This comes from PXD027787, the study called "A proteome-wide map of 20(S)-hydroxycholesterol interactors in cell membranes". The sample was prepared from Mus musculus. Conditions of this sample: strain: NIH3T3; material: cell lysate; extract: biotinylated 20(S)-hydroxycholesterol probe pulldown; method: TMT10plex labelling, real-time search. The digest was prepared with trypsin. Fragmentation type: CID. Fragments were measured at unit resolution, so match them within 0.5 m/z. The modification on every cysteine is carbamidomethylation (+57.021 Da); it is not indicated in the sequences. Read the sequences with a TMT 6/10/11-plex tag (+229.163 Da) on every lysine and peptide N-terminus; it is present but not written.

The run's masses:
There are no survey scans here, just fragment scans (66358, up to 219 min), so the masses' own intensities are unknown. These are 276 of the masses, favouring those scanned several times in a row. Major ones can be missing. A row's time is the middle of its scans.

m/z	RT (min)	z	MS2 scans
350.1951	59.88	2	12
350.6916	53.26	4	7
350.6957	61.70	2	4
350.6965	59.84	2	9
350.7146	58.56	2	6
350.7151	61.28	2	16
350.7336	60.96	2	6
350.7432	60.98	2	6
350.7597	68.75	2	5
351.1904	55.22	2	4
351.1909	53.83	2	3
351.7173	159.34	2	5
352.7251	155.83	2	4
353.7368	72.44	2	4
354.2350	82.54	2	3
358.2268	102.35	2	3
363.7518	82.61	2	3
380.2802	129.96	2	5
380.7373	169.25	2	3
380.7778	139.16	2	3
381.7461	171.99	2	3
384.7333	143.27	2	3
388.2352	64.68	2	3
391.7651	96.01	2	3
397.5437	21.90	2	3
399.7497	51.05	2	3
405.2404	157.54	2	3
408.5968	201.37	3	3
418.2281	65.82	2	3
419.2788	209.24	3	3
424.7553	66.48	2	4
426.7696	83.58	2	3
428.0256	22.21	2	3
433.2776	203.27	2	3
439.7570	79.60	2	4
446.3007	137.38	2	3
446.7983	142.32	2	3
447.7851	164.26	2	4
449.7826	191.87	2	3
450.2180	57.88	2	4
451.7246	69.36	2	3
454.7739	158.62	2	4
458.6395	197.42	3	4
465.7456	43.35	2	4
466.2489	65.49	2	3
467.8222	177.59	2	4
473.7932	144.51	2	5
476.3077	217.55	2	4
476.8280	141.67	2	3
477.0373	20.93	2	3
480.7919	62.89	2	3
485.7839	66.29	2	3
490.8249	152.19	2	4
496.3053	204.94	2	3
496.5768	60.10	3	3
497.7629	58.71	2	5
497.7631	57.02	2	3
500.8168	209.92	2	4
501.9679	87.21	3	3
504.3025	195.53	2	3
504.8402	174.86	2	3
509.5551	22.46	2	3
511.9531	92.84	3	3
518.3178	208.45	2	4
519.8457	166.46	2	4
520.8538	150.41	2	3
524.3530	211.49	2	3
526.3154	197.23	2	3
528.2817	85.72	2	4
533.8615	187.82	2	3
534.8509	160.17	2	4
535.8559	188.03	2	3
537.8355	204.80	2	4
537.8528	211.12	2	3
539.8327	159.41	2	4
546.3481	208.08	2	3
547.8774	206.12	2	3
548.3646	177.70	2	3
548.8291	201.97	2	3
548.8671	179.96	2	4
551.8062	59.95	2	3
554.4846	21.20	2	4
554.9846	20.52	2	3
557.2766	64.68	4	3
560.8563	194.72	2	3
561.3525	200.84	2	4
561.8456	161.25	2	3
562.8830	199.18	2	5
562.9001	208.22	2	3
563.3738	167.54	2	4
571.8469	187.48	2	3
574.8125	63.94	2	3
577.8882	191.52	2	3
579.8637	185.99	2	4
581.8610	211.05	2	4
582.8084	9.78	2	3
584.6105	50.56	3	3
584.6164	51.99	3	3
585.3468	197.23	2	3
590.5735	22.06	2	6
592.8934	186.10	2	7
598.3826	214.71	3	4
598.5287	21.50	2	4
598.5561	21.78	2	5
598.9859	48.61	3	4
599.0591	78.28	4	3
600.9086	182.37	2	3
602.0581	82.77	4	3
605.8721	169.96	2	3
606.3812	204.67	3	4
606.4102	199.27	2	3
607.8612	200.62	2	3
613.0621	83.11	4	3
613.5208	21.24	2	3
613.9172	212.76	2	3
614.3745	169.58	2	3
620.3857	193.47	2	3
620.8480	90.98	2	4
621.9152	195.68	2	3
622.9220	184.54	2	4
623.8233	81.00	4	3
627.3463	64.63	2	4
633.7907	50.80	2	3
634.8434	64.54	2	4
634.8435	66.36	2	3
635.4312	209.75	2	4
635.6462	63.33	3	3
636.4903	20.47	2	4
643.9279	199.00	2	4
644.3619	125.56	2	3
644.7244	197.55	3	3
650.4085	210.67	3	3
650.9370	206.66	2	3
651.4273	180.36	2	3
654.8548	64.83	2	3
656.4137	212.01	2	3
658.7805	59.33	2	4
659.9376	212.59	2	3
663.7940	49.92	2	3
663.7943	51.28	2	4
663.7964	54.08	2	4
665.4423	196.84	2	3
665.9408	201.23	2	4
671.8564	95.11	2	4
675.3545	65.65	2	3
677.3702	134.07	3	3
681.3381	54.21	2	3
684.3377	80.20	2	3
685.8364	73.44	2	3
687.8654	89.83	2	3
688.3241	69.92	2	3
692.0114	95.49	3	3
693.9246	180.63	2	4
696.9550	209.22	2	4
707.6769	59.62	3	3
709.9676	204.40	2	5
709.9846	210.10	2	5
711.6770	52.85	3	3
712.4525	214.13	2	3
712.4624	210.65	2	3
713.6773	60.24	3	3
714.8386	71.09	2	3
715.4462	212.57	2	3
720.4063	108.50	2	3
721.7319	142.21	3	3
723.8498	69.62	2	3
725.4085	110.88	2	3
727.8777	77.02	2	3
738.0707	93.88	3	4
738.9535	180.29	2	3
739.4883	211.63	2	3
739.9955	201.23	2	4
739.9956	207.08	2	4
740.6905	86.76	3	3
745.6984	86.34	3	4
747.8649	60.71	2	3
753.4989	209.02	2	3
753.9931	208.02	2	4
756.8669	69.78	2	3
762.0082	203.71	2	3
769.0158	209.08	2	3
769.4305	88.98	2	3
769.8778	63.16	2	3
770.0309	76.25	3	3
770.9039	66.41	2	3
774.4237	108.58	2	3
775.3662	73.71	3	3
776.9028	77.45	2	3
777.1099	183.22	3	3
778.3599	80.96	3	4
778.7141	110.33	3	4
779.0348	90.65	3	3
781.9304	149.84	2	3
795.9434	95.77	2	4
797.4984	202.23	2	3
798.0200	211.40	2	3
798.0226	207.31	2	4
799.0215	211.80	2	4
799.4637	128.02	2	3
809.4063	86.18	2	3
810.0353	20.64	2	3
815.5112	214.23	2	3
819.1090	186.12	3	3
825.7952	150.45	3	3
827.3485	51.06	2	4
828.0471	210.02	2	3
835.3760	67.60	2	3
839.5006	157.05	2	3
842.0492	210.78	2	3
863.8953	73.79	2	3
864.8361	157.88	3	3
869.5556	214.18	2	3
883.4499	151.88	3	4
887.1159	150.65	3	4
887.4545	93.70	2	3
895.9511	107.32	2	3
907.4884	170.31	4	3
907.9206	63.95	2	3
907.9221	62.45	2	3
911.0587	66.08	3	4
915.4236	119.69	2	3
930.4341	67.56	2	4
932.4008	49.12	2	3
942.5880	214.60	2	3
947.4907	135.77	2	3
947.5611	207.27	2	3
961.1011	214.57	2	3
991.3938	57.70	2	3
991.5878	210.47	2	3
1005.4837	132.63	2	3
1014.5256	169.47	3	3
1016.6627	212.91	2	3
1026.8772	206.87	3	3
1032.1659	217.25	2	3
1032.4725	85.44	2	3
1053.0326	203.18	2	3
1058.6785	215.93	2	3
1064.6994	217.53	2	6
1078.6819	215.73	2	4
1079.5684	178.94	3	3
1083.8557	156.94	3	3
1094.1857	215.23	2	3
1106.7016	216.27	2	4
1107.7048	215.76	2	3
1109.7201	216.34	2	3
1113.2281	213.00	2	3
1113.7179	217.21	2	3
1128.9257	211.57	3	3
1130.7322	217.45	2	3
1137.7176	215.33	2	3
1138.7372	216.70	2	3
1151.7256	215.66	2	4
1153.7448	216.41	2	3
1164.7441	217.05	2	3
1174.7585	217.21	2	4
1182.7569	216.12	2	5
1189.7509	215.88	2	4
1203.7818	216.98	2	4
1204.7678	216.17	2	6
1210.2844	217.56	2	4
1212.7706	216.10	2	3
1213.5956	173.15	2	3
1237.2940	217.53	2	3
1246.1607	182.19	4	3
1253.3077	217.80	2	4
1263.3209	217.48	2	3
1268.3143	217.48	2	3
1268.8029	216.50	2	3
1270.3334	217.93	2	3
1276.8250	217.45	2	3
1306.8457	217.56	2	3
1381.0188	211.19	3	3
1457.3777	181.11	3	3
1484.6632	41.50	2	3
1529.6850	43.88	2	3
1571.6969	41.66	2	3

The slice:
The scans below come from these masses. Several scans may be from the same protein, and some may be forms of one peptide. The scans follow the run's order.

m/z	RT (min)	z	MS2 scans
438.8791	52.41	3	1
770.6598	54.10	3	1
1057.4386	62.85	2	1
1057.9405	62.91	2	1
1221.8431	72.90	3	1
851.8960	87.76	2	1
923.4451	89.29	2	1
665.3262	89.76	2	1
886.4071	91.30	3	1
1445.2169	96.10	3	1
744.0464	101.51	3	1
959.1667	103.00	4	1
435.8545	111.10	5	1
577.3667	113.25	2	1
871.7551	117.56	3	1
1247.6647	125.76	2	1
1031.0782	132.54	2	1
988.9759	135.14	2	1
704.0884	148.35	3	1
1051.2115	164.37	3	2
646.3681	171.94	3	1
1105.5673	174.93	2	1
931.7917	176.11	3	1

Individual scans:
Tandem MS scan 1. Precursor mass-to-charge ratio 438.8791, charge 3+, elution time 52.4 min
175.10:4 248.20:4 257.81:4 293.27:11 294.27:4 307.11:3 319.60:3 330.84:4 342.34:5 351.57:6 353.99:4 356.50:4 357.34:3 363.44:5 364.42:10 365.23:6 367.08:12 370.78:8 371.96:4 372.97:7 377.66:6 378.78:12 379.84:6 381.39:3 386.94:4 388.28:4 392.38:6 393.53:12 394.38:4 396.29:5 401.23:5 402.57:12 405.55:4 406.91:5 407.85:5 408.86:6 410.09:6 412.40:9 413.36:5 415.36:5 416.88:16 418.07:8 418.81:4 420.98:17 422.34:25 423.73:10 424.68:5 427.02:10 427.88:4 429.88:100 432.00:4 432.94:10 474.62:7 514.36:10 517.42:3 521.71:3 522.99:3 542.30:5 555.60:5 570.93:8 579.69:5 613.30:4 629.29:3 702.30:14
Candidate: HFVCDHDR [firm]
Peak assignments: y1 at 175.10, b1 at 367.08, y3 at 427.02, y3 iso1 at 427.88, prec-H2O 3+ at 432.94, b2 at 514.36, y4 at 542.30, b3 at 613.30, y5 at 702.30

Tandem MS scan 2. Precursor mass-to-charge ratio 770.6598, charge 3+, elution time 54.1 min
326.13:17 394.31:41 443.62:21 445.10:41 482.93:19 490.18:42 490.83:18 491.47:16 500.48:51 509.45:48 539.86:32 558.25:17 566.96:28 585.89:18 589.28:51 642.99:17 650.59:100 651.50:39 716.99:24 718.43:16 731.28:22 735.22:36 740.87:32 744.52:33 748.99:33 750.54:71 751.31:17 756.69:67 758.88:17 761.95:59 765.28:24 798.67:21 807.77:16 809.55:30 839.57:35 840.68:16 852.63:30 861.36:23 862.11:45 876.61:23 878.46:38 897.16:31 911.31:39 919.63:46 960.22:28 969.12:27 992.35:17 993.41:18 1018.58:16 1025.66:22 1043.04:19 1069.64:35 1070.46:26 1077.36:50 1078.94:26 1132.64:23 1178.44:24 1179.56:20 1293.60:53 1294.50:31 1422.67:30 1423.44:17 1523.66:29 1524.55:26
Candidate: EDDCENGEDETHCNK [firm]
Peak assignments: y4 2+ at 394.31, y2 at 490.18, y6 2+ at 509.45, y7 2+ at 566.96, b3 at 589.28, y3 at 650.59, y3 iso1 at 651.50, y10 2+ at 716.99, b4-H2O at 731.28, y12 2+ at 861.36, b5 at 878.46, b13 2+ at 911.31, b6 at 992.35, y7 at 1132.64, b8 at 1178.44, b8 iso1 at 1179.56, b9 at 1293.60, b9 iso1 at 1294.50, b10 at 1422.67, b11 at 1523.66, b11 iso1 at 1524.55

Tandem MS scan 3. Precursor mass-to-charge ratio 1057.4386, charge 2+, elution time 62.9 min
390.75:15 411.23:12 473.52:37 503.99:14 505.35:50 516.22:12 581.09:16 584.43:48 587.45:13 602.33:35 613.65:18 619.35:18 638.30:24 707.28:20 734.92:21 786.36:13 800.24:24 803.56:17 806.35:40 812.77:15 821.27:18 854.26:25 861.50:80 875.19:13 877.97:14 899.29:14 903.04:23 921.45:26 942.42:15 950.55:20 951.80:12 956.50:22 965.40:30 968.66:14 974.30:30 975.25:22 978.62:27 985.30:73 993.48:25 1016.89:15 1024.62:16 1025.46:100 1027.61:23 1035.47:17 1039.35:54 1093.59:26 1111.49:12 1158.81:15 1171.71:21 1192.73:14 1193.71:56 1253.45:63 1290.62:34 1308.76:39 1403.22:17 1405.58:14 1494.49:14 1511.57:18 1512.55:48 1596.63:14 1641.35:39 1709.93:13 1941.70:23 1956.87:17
Candidate: CDGEDDCGDGSDEPK [good]
Peak assignments: y2 at 473.52, b2 at 505.35, y3-H2O at 584.43, y3 at 602.33, y5-H2O at 786.36, b5 at 806.35, y6 at 861.50, b6 at 921.45, y9 at 1193.71, b9 at 1253.45, y10 at 1308.76, y11-H2O at 1405.58, b12-H2O at 1494.49, b12 at 1512.55, b13 at 1641.35

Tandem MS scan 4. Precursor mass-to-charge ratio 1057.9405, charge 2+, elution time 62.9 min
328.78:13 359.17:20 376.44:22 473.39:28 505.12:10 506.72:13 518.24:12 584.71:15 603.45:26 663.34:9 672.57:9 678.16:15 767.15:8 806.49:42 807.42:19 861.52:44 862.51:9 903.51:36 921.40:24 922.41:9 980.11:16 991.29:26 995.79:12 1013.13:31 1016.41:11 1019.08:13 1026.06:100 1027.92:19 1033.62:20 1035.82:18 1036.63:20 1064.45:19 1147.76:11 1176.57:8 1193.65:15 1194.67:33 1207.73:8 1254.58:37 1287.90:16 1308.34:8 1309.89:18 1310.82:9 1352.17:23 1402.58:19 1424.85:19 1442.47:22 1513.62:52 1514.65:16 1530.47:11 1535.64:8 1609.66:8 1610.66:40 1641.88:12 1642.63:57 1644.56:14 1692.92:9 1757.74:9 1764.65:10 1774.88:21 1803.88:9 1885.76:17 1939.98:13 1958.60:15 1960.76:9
Candidate: CDGEDDCGDGSDEPK at M+1 [firm]
Peak assignments: y1 at 376.44, y2 at 473.39, a4 at 663.34, b5 at 806.49, b5 iso1 at 807.42, y6 at 861.52, y6 iso1 at 862.51, b6-H2O at 903.51, b6 at 921.40, b6 iso1 at 922.41, y8 at 1033.62, y9-NH3 at 1176.57, y9 at 1193.65, y12-NH3 at 1535.64, y13 at 1609.66

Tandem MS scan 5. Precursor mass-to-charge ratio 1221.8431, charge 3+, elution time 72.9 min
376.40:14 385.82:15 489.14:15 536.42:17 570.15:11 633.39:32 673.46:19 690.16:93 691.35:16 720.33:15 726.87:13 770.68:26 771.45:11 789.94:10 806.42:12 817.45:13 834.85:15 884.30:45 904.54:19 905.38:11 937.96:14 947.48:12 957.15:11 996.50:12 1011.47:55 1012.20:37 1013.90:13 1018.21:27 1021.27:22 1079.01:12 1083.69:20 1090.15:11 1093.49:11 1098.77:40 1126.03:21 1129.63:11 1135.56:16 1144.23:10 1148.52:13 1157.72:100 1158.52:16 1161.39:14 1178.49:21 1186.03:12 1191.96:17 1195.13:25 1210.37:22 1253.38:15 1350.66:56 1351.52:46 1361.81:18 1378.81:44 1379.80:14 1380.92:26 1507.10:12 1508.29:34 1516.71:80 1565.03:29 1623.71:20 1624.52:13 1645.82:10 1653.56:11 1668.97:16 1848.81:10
Candidate: QCDGVDNCGDGTDEEDCEPPTAQNPHCK [firm]
Peak assignments: y1 at 376.40, y4 2+ at 385.82, y2 at 536.42, b3 at 633.39, y3 at 673.46, y10 2+ or b4 at 690.16, y4 at 770.68, y5 at 884.30, b6 at 904.54, b6 iso1 at 905.38, y25 3+ at 1011.47, y15 2+ at 1021.27, y7 at 1083.69, y18 2+ at 1157.72, b8 at 1178.49, b19 2+ at 1191.96, b10 at 1350.66, b10 iso1 at 1351.52, y10-NH3 at 1361.81, y10 at 1378.81, y10 iso1 at 1379.80, y22 2+ at 1380.92, b26 2+ or y26-H2O 2+ at 1565.03, b13 at 1623.71, b13 iso1 at 1624.52, y27 2+ at 1653.56

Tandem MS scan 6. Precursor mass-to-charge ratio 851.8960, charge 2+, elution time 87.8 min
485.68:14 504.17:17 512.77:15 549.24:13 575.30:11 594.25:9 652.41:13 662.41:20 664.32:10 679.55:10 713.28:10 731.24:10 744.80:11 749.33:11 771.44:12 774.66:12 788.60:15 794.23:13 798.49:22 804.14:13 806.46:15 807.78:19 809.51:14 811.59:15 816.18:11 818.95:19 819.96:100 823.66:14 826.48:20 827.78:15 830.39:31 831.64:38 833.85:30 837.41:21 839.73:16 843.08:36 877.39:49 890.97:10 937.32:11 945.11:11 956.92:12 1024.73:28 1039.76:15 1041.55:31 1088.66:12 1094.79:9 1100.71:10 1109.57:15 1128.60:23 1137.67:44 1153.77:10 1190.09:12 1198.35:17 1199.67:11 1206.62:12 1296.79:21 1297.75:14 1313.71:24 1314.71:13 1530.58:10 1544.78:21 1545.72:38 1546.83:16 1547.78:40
Candidate: CNASSQFLCSSGR [firm]
Peak assignments: y5-NH3 at 549.24, b3 at 575.30, b4 at 662.41, y6 at 679.55, b5 at 749.33, y7 at 826.48, prec-H2O 2+ at 843.08, b6 at 877.39, y9 at 1041.55, y10 at 1128.60, b8 at 1137.67, y11 at 1199.67, y12 at 1313.71, y12 iso1 at 1314.71

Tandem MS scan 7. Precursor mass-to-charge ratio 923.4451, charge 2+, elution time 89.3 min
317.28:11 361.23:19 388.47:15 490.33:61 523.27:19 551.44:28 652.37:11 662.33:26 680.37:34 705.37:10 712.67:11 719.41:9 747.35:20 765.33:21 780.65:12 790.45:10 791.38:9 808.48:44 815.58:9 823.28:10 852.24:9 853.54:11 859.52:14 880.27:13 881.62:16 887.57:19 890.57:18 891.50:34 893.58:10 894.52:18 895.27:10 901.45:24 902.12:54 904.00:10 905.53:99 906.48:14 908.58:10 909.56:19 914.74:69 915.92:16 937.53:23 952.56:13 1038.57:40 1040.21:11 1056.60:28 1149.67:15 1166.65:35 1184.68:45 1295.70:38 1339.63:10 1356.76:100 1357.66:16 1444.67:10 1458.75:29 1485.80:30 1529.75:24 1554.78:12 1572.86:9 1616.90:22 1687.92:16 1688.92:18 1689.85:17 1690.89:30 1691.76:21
Candidate: SAYEQTFQGDESVR [firm]
Peak assignments: b1 at 317.28, y3 at 361.23, b2 at 388.47, y4 at 490.33, a3 at 523.27, b3 at 551.44, a4 at 652.37, y6 or b4-H2O at 662.33, b4 at 680.37, y7 or b5-H2O at 790.45, b5 at 808.48, a6 at 881.62, b6-H2O at 891.50, b6 at 909.56, prec-H2O 2+ at 914.74, y8 at 937.53, y9 at 1038.57, b7 at 1056.60, y10 at 1166.65, b8 at 1184.68, y11 at 1295.70, b10-NH3 at 1339.63, b10 at 1356.76, b10 iso1 at 1357.66, y12 at 1458.75, b11 at 1485.80, y13 at 1529.75, b12-H2O at 1554.78, b12 at 1572.86

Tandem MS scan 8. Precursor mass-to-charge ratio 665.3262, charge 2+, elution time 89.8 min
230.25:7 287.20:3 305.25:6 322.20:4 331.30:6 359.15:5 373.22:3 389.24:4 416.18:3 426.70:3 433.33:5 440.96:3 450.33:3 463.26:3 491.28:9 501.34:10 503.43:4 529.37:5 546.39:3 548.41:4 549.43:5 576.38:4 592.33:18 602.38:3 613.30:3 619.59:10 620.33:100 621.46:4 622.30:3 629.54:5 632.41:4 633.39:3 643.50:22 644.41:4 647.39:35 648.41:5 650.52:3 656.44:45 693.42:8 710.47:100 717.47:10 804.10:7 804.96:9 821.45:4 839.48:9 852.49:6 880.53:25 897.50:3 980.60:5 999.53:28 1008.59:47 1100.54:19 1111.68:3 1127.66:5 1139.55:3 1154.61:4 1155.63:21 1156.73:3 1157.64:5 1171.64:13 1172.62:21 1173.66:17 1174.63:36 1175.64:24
Candidate: TCEPYQFR [firm]
Peak assignments: y2-NH3 at 305.25, y2 at 322.20, b1 at 331.30, y3-NH3 at 433.33, y3 at 450.33, a2 at 463.26, b2 at 491.28, a3 at 592.33, b3-H2O at 602.38, y4 at 613.30, b3 at 620.33, b3 iso1 at 621.46, prec-H2O 2+ at 656.44, y5-NH3 at 693.42, y5 at 710.47, b4 at 717.47, y6-H2O at 821.45, y6 at 839.48, a5 at 852.49, b5 at 880.53, a6 at 980.60, y7 at 999.53, b6 at 1008.59, a7 at 1127.66, b7 at 1155.63, b7 iso1 at 1156.73

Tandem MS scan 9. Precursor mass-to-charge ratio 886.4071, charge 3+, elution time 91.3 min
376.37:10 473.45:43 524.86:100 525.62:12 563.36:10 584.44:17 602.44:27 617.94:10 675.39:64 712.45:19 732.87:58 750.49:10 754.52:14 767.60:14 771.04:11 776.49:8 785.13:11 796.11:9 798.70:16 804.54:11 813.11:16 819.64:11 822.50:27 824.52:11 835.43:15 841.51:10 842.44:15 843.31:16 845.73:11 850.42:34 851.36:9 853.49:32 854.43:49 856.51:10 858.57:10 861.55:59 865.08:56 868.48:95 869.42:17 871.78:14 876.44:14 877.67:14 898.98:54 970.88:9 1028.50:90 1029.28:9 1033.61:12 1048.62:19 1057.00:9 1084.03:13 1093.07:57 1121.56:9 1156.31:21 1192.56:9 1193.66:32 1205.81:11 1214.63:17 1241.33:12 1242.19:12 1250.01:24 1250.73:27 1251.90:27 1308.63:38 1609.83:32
Relative to scan 3, this peptide measures about 543.34 Da heavier. Recurring here: scan 3's y2, y3, y6, y9 and y10. Moved by the same mass: that scan's b2 to 1048.62 (b4 here).
Candidate: WKCDGEDDCGDGSDEPK [firm]
Peak assignments: y1 at 376.37, y2 at 473.45, b4 2+ at 524.86, y3-H2O at 584.44, y3 at 602.44, b6 2+ at 617.94, b7 2+ at 675.39, y11 2+ at 712.45, b8 2+ at 732.87, y5 at 804.54, b9 2+ at 813.11, b10 2+ at 841.51, y6 at 861.55, b11 2+ at 898.98, b13 2+ at 970.88, b14 2+ at 1028.50, y8 at 1033.61, b4 at 1048.62, b15-H2O 2+ at 1084.03, b15 2+ at 1093.07, y16 2+ at 1121.56, y9 at 1193.66, y10 at 1308.63, y13 at 1609.83

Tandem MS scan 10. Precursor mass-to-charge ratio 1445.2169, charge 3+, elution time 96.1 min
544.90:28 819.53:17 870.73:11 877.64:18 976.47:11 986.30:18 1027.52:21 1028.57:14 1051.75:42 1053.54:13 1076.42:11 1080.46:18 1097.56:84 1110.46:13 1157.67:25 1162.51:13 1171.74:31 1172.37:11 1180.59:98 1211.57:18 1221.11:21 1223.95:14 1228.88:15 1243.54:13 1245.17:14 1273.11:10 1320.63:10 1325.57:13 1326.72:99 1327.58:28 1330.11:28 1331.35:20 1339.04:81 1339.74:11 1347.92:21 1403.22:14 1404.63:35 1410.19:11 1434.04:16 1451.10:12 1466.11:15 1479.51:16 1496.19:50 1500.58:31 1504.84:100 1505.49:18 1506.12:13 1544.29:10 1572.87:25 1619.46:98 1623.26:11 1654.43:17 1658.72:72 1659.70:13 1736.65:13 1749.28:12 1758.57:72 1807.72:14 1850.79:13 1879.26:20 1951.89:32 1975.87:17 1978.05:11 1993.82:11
Candidate: WQCDYDNDCGDNSDEESCTPRPCSESEFSCANGR [good]
Peak assignments: b4 at 819.53, y15 2+ at 877.64, y9 at 1027.52, y9 iso1 at 1028.57, y18 2+ at 1051.75, b6 at 1097.56, y20-H2O 2+ at 1171.74, y20 2+ at 1180.59, b7 at 1211.57, y11 at 1243.54, b8 at 1326.72, b8 iso1 at 1327.58, b20 2+ at 1339.74, b22 2+ at 1466.11, y13 at 1500.58, y26 2+ at 1504.84, y28 2+ at 1619.46, b25 2+ at 1654.43, b11 at 1658.72, b11 iso1 at 1659.70, y30-H2O 2+ at 1749.28, y30 2+ at 1758.57, b29 2+ at 1879.26

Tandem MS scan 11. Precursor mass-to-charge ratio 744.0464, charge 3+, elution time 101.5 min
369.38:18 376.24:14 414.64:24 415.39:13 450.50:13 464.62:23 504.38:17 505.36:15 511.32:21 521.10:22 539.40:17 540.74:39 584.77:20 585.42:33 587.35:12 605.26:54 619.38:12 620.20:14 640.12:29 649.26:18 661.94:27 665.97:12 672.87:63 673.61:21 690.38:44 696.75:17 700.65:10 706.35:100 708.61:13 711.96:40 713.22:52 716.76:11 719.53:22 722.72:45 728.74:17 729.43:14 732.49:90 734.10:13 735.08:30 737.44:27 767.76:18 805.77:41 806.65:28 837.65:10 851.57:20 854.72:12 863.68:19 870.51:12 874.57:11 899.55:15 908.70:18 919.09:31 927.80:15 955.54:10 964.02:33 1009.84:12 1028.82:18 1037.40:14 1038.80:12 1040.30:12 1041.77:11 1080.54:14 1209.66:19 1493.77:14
Candidate: M(+15.99)TNGAM(+15.99)NVEIGNPTYK [firm]
Peak assignments: y4 2+ at 369.38, y1 at 376.24, y7 2+ at 511.32, y2 at 539.40, b8 2+ at 540.74, b9 2+ at 605.26, b4 at 649.26, b10 2+ at 661.94, b11 2+ at 690.38, y4 at 737.44, y5 at 851.57, y6 at 908.70, y15 2+ or b15 2+ at 927.80, b8 at 1080.54, b9 at 1209.66, b12 at 1493.77

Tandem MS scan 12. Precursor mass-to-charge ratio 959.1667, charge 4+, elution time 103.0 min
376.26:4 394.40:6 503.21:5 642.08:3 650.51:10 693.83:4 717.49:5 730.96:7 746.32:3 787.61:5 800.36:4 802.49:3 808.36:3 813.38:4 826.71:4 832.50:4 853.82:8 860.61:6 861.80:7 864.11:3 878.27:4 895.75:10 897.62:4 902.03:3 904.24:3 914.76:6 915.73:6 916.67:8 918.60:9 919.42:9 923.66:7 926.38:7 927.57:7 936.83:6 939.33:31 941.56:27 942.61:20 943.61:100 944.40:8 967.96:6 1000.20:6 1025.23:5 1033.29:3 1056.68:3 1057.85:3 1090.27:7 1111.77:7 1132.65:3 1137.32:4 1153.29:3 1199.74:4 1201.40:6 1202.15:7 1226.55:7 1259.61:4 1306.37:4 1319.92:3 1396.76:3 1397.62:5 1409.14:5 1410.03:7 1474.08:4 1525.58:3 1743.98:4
Relative to scan 2, this peptide measures about 1523.68 Da heavier. Shared peaks include scan 2's y3, y4 2+ and y7.
Candidate: CIPM(+15.99)SWTCDKEDDCENGEDETHCNK [firm]
Peak assignments: y1 at 376.26, y4 2+ at 394.40, b2 at 503.21, y3 at 650.51, y4 at 787.61, y13 2+ at 918.60, y7 at 1132.65, b9 at 1396.76, b19 2+ at 1409.14

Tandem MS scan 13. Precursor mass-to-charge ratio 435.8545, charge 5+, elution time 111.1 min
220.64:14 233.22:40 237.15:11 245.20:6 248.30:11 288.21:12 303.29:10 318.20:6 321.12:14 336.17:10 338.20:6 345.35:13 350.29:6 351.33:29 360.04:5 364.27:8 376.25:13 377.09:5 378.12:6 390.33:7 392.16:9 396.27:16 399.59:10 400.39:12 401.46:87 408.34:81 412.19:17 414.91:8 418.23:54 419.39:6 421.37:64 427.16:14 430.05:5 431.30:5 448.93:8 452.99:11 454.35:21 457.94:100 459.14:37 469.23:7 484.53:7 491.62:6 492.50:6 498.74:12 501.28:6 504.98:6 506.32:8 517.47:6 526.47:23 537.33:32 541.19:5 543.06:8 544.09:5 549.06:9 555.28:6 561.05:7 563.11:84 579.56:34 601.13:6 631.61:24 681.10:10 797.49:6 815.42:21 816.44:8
Candidate: KVDIPLHVPYDHQR [firm]
Peak assignments: y3 2+ at 220.64, y2 at 303.29, y8 3+ at 351.33, b3 2+ at 401.46, y6 2+ at 408.34, y10 3+ or b7 3+ at 421.37, y7 2+ or b4 2+ at 457.94, y8 2+ at 526.47, y4 at 555.28, b6 2+ at 563.11, b11 3+ at 579.56, b7 2+ or y10 2+ at 631.61, b8 2+ at 681.10, y6 at 815.42, y6 iso1 at 816.44

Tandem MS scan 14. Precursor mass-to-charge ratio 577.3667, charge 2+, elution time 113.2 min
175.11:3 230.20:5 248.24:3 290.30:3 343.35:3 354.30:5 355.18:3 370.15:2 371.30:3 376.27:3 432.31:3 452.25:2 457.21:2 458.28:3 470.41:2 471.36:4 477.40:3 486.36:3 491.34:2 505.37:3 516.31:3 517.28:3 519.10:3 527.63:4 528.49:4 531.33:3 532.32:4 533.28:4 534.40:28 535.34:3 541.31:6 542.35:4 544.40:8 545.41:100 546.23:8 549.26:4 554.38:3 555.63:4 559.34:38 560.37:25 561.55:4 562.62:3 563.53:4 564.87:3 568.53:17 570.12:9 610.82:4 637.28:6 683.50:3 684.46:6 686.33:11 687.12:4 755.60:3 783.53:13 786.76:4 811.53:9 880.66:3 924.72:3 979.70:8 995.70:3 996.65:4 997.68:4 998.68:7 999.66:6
Candidate: LQVNVPVR [good]
Peak assignments: y1 at 175.11, b1 at 343.35, y3-NH3 at 354.30, y3 at 371.30, y4 at 470.41, b2 at 471.36, prec-H2O 2+ at 568.53, y6 at 683.50, b4 at 684.46, b5 at 783.53, y7 at 811.53, b6 at 880.66, b7 at 979.70

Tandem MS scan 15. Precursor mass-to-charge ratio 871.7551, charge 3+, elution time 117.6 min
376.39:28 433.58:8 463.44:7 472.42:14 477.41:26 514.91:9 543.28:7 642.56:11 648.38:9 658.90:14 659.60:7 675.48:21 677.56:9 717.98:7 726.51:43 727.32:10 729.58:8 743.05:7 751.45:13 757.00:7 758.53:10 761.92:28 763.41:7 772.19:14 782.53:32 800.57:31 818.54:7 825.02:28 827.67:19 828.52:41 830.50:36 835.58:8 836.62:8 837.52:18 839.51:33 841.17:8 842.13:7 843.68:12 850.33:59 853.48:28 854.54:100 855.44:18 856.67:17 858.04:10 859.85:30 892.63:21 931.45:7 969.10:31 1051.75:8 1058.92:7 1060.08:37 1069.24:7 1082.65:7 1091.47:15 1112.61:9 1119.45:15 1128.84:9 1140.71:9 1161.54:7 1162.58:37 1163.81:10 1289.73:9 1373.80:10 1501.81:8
Candidate: DCPEVTCAPNQFQCSITK [firm]
Peak assignments: y1 at 376.39, y2 at 477.41, y4-H2O at 659.60, y4 at 677.56, y10 2+ at 726.51, b11 2+ at 751.45, y11 2+ at 761.92, b12 2+ at 825.02, b5 at 830.50, y5 at 837.52, y13 2+ at 892.63, b6 at 931.45, b14 2+ at 969.10, b16-H2O 2+ at 1060.08, b16 2+ at 1069.24, b7 at 1091.47, y7 at 1112.61, b17 2+ at 1119.45, b8 at 1162.58, b10 at 1373.80, b11 at 1501.81

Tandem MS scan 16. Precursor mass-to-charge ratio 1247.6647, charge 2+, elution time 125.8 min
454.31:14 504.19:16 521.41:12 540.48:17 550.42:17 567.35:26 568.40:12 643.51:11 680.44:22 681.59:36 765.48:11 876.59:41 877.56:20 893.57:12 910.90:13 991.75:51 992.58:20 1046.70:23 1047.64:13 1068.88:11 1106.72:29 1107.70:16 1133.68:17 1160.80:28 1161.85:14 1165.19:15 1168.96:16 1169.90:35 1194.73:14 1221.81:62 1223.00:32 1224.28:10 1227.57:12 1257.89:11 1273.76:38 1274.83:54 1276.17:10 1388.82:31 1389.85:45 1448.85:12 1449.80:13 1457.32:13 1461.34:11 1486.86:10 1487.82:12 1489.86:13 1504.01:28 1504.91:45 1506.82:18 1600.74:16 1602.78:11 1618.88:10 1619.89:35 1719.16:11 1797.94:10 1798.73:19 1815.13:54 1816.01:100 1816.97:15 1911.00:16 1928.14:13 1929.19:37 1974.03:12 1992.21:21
Candidate: HSILPVDDDINGLNEEQK [firm]
Peak assignments: b2 at 454.31, b3 at 567.35, b3 iso1 at 568.40, b4 at 680.44, y5 or b6 at 876.59, b7 at 991.75, b7 iso1 at 992.58, y7 at 1046.70, y7 iso1 at 1047.64, b8 at 1106.72, b8 iso1 at 1107.70, y8 at 1160.80, y8 iso1 at 1161.85, b9 at 1221.81, b9 iso1 at 1223.00, y9 at 1273.76, y10 at 1388.82, b11 at 1448.85, b11 iso1 at 1449.80, y11-NH3 at 1486.86, b12-H2O at 1487.82, y11 at 1504.01, y12 or b13 at 1618.88, y14-NH3 at 1797.94, y14 at 1815.13, y15-NH3 at 1911.00, y15 at 1928.14, b16-NH3 at 1974.03

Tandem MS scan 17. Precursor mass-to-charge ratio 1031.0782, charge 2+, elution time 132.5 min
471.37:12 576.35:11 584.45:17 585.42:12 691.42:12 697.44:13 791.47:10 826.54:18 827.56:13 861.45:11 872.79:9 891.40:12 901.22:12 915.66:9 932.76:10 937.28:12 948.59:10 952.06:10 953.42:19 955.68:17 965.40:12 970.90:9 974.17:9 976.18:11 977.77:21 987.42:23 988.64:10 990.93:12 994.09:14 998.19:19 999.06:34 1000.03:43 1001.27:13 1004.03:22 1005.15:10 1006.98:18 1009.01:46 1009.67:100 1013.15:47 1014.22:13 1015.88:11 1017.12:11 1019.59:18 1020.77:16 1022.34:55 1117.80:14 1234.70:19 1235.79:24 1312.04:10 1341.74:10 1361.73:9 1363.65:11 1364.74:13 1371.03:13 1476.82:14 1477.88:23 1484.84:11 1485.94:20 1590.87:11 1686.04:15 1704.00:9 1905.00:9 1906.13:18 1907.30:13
Candidate: QLLLESQ(+0.98)SQLDEAK [good]
Peak assignments: b2 at 471.37, y3 at 576.35, b3 at 584.45, y4 at 691.42, b4 at 697.44, b5 at 826.54, y6-NH3 at 915.66, y6 at 932.76, y7 at 1019.59, prec-H2O 2+ at 1022.34, y9 at 1235.79, y10 at 1364.74, b10 at 1371.03, y11 at 1477.88, b11 at 1485.94, y12 at 1590.87, b13 at 1686.04, y13 at 1704.00

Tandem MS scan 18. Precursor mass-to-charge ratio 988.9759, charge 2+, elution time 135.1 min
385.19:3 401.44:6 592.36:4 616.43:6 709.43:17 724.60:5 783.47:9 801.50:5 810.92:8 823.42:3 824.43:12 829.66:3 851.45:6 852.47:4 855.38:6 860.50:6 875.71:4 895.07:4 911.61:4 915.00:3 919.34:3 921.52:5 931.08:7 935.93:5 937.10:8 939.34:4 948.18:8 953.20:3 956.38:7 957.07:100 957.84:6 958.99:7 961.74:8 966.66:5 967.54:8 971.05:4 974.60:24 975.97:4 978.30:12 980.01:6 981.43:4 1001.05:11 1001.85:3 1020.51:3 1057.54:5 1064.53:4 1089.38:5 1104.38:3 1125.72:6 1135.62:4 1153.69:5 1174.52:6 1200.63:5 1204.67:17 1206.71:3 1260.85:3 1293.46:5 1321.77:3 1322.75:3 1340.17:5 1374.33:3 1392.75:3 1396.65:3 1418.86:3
Candidate: YQAM(+15.99)LSVDDCFGLGR [good]
Peak assignments: y4-NH3 at 385.19, b3 at 592.36, y6 at 709.43, y7 at 824.43, a6 at 911.61, b8-H2O at 1135.62, b8 at 1153.69

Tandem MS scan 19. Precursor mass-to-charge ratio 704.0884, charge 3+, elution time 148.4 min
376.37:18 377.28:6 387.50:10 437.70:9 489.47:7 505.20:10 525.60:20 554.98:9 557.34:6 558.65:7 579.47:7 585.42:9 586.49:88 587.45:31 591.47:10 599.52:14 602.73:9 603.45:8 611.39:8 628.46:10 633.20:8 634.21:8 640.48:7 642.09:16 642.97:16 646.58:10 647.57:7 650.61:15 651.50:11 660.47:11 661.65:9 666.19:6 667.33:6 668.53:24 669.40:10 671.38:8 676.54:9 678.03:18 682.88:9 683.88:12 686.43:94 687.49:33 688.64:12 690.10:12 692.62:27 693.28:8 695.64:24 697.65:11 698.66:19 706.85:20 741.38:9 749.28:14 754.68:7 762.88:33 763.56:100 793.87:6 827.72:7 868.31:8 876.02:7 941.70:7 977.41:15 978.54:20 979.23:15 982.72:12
Candidate: GKEFEFSQLPLK [firm]
Peak assignments: y1 at 376.37, y1 iso1 at 377.28, b3 2+ at 387.50, y2 at 489.47, b5 2+ at 525.60, y3 at 586.49, y3 iso1 at 587.45, b9 2+ at 762.88, y5 at 827.72, b11 2+ at 868.31

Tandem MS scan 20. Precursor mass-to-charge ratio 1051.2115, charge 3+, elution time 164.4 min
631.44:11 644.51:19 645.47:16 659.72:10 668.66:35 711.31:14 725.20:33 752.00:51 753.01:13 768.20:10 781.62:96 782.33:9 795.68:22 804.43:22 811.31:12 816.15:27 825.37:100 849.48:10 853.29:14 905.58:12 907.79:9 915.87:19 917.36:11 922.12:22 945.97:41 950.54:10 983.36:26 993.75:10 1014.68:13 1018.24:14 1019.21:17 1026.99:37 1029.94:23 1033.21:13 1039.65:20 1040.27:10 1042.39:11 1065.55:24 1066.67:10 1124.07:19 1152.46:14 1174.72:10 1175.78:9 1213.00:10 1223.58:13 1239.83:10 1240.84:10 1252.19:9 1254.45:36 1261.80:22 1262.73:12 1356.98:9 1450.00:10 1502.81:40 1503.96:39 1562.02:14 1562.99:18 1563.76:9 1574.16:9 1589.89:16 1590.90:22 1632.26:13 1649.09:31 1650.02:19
Candidate: KCEWLCLLSPSGPVCTCPNGK at M+1 [firm]
Peak assignments: y9 2+ at 631.44, y4 at 644.51, b6 2+ at 668.66, b7 2+ at 725.20, y12 2+ at 752.00, b8 2+ at 781.62, y13 2+ at 795.68, y5 at 804.43, b9 2+ at 825.37, y6 at 905.58, b11 2+ at 917.36, b12 2+ at 945.97, y7 at 1065.55, y7 iso1 at 1066.67, b15 2+ at 1124.07, b17 2+ at 1254.45, y9 at 1261.80, y9 iso1 at 1262.73, y12 at 1502.81, y12 iso1 at 1503.96, b8 at 1562.02, y13 at 1589.89, b9 at 1649.09, b9 iso1 at 1650.02

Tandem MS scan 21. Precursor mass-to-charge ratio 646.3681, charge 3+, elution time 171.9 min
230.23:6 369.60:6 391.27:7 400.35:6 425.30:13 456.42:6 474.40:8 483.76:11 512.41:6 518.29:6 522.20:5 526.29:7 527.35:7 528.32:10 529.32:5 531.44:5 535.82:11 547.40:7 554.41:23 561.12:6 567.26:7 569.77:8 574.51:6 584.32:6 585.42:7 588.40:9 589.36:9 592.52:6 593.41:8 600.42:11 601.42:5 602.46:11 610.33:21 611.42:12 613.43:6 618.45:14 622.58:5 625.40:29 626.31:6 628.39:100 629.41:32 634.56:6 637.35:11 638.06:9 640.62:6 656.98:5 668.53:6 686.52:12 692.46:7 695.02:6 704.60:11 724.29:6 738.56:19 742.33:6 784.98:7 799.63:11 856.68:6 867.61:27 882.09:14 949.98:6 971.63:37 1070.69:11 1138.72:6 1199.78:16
Candidate: LLETLGDVEIAELHR [firm]
Peak assignments: y3 at 425.30, b2 at 456.42, y8 2+ at 483.76, b8 2+ at 535.82, y4 at 554.41, y10 2+ at 569.77, b3 at 585.42, b9 2+ at 600.42, y5 at 625.40, y5 iso1 at 626.31, b10 2+ at 656.98, b4 at 686.52, b11 2+ at 692.46, y6 at 738.56, b5 at 799.63, b6 at 856.68, y7 at 867.61, b14 2+ at 882.09, b7 at 971.63, b8 at 1070.69, y10 at 1138.72, b9 at 1199.78

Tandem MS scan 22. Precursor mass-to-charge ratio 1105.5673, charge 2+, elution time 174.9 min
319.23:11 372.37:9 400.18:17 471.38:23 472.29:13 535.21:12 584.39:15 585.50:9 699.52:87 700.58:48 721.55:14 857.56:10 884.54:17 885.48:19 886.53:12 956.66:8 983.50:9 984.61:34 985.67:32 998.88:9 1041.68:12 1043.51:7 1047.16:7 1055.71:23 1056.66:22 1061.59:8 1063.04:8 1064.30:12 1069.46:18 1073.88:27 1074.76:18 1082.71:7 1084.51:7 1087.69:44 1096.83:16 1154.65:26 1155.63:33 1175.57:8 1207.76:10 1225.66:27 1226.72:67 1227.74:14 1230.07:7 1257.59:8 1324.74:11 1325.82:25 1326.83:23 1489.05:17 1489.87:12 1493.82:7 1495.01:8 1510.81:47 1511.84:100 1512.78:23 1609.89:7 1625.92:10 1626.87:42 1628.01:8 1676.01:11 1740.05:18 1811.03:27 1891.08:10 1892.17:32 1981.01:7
Candidate: GIAIDWVAGNVYWTDSGR at M+1 [good]; or GIAIDWVAGN(+0.98)VYWTDSGR [speculative]
Either deamidation, or the instrument picked a heavier isotope.
Peak assignments (top candidate): y3 at 319.23, a2 at 372.37, b3 at 471.38, y5 at 535.21, b4 at 584.39, b5 at 699.52, b5 iso1 at 700.58, y6 at 721.55, a6 at 857.56, y7 at 884.54, b6 at 885.48, b6 iso1 at 886.53, a7 at 956.66, y8 at 983.50, b7 at 984.61, b8 at 1055.71, y10 at 1154.65, y11 at 1225.66, b10 at 1226.72, b10 iso1 at 1227.74, y12 at 1324.74, b11 at 1325.82, b11 iso1 at 1326.83, y13-NH3 at 1493.82, y13-NH3 iso1 at 1495.01, y13 at 1510.81, y14 at 1625.92, b15 at 1891.08

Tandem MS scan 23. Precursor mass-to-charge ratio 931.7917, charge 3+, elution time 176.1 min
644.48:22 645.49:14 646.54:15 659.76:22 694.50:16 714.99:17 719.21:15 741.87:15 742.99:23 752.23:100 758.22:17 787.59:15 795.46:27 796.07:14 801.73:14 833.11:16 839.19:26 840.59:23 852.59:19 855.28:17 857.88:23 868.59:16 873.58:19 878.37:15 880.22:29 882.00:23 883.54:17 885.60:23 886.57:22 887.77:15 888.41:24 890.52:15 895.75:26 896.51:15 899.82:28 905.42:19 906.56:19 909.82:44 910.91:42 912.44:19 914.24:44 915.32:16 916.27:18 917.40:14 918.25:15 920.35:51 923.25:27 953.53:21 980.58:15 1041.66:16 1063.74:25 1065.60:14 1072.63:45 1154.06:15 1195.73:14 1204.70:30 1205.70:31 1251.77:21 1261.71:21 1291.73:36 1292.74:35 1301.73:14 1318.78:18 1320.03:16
Candidate: CEWLCLLSPSGPVCTCPNGK [good]
Peak assignments: y4 at 644.48, y12 2+ at 752.23, y13 2+ at 795.46, y6 at 905.42, y7 at 1065.60, b7 at 1204.70, y9 at 1261.71, b8 at 1291.73, b8 iso1 at 1292.74, y10 at 1318.78

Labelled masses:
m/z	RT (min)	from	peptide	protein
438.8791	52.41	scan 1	HFVCDHDR	Lrp1
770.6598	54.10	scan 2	EDDCENGEDETHCNK	Lrp1
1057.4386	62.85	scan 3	CDGEDDCGDGSDEPK	Lrp1
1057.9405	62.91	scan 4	CDGEDDCGDGSDEPK at M+1	Lrp1
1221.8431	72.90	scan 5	QCDGVDNCGDGTDEEDCEPPTAQNPHCK	Lrp1
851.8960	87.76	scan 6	CNASSQFLCSSGR	Lrp1
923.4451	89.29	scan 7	SAYEQTFQGDESVR	Lrp1
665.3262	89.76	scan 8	TCEPYQFR	Lrp1
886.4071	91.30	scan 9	WKCDGEDDCGDGSDEPK	Lrp1
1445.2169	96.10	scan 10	WQCDYDNDCGDNSDEESCTPRPCSESEFSCANGR	Lrp1
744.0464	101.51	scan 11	M(+15.99)TNGAM(+15.99)NVEIGNPTYK	Lrp1
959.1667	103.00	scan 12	CIPM(+15.99)SWTCDKEDDCENGEDETHCNK	Lrp1
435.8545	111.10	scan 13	KVDIPLHVPYDHQR	Pdgfrb
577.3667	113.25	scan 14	LQVNVPVR	Pdgfrb
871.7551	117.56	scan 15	DCPEVTCAPNQFQCSITK	Lrp1
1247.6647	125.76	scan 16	HSILPVDDDINGLNEEQK	Ivd
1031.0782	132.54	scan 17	QLLLESQ(+0.98)SQLDEAK	Rrbp1
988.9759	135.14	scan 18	YQAM(+15.99)LSVDDCFGLGR	P4ha2
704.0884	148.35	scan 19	GKEFEFSQLPLK	Srprb
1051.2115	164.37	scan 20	KCEWLCLLSPSGPVCTCPNGK at M+1	Lrp1
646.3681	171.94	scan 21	LLETLGDVEIAELHR	Pdgfrb
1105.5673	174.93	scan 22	GIAIDWVAGNVYWTDSGR at M+1	Lrp1
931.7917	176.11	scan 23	CEWLCLLSPSGPVCTCPNGK	Lrp1

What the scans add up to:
- Scans 1, 2, 3, 4, 5, 6, 7, 8, 9, 10, 11, 12, 15, 20, 22 and 23: 15 peptides of Prolow-density lipoprotein receptor-related protein 1 (Lrp1, Q91ZX7). These scans cover residues 2709-2733, 2835-2842, 2905-2917, 3448-3465, 3513-3529, 3536-3543, 3554-3587, 3716-3743, 3889-3902, 3963-3980, 4156-4176 and 4460-4475 of its 4545 residues.
- Scans 13, 14 and 21: 3 peptides of Platelet-derived growth factor receptor beta (Pdgfrb, P05622). These scans cover residues 163-176, 317-331 and 410-417 of its 1098 residues.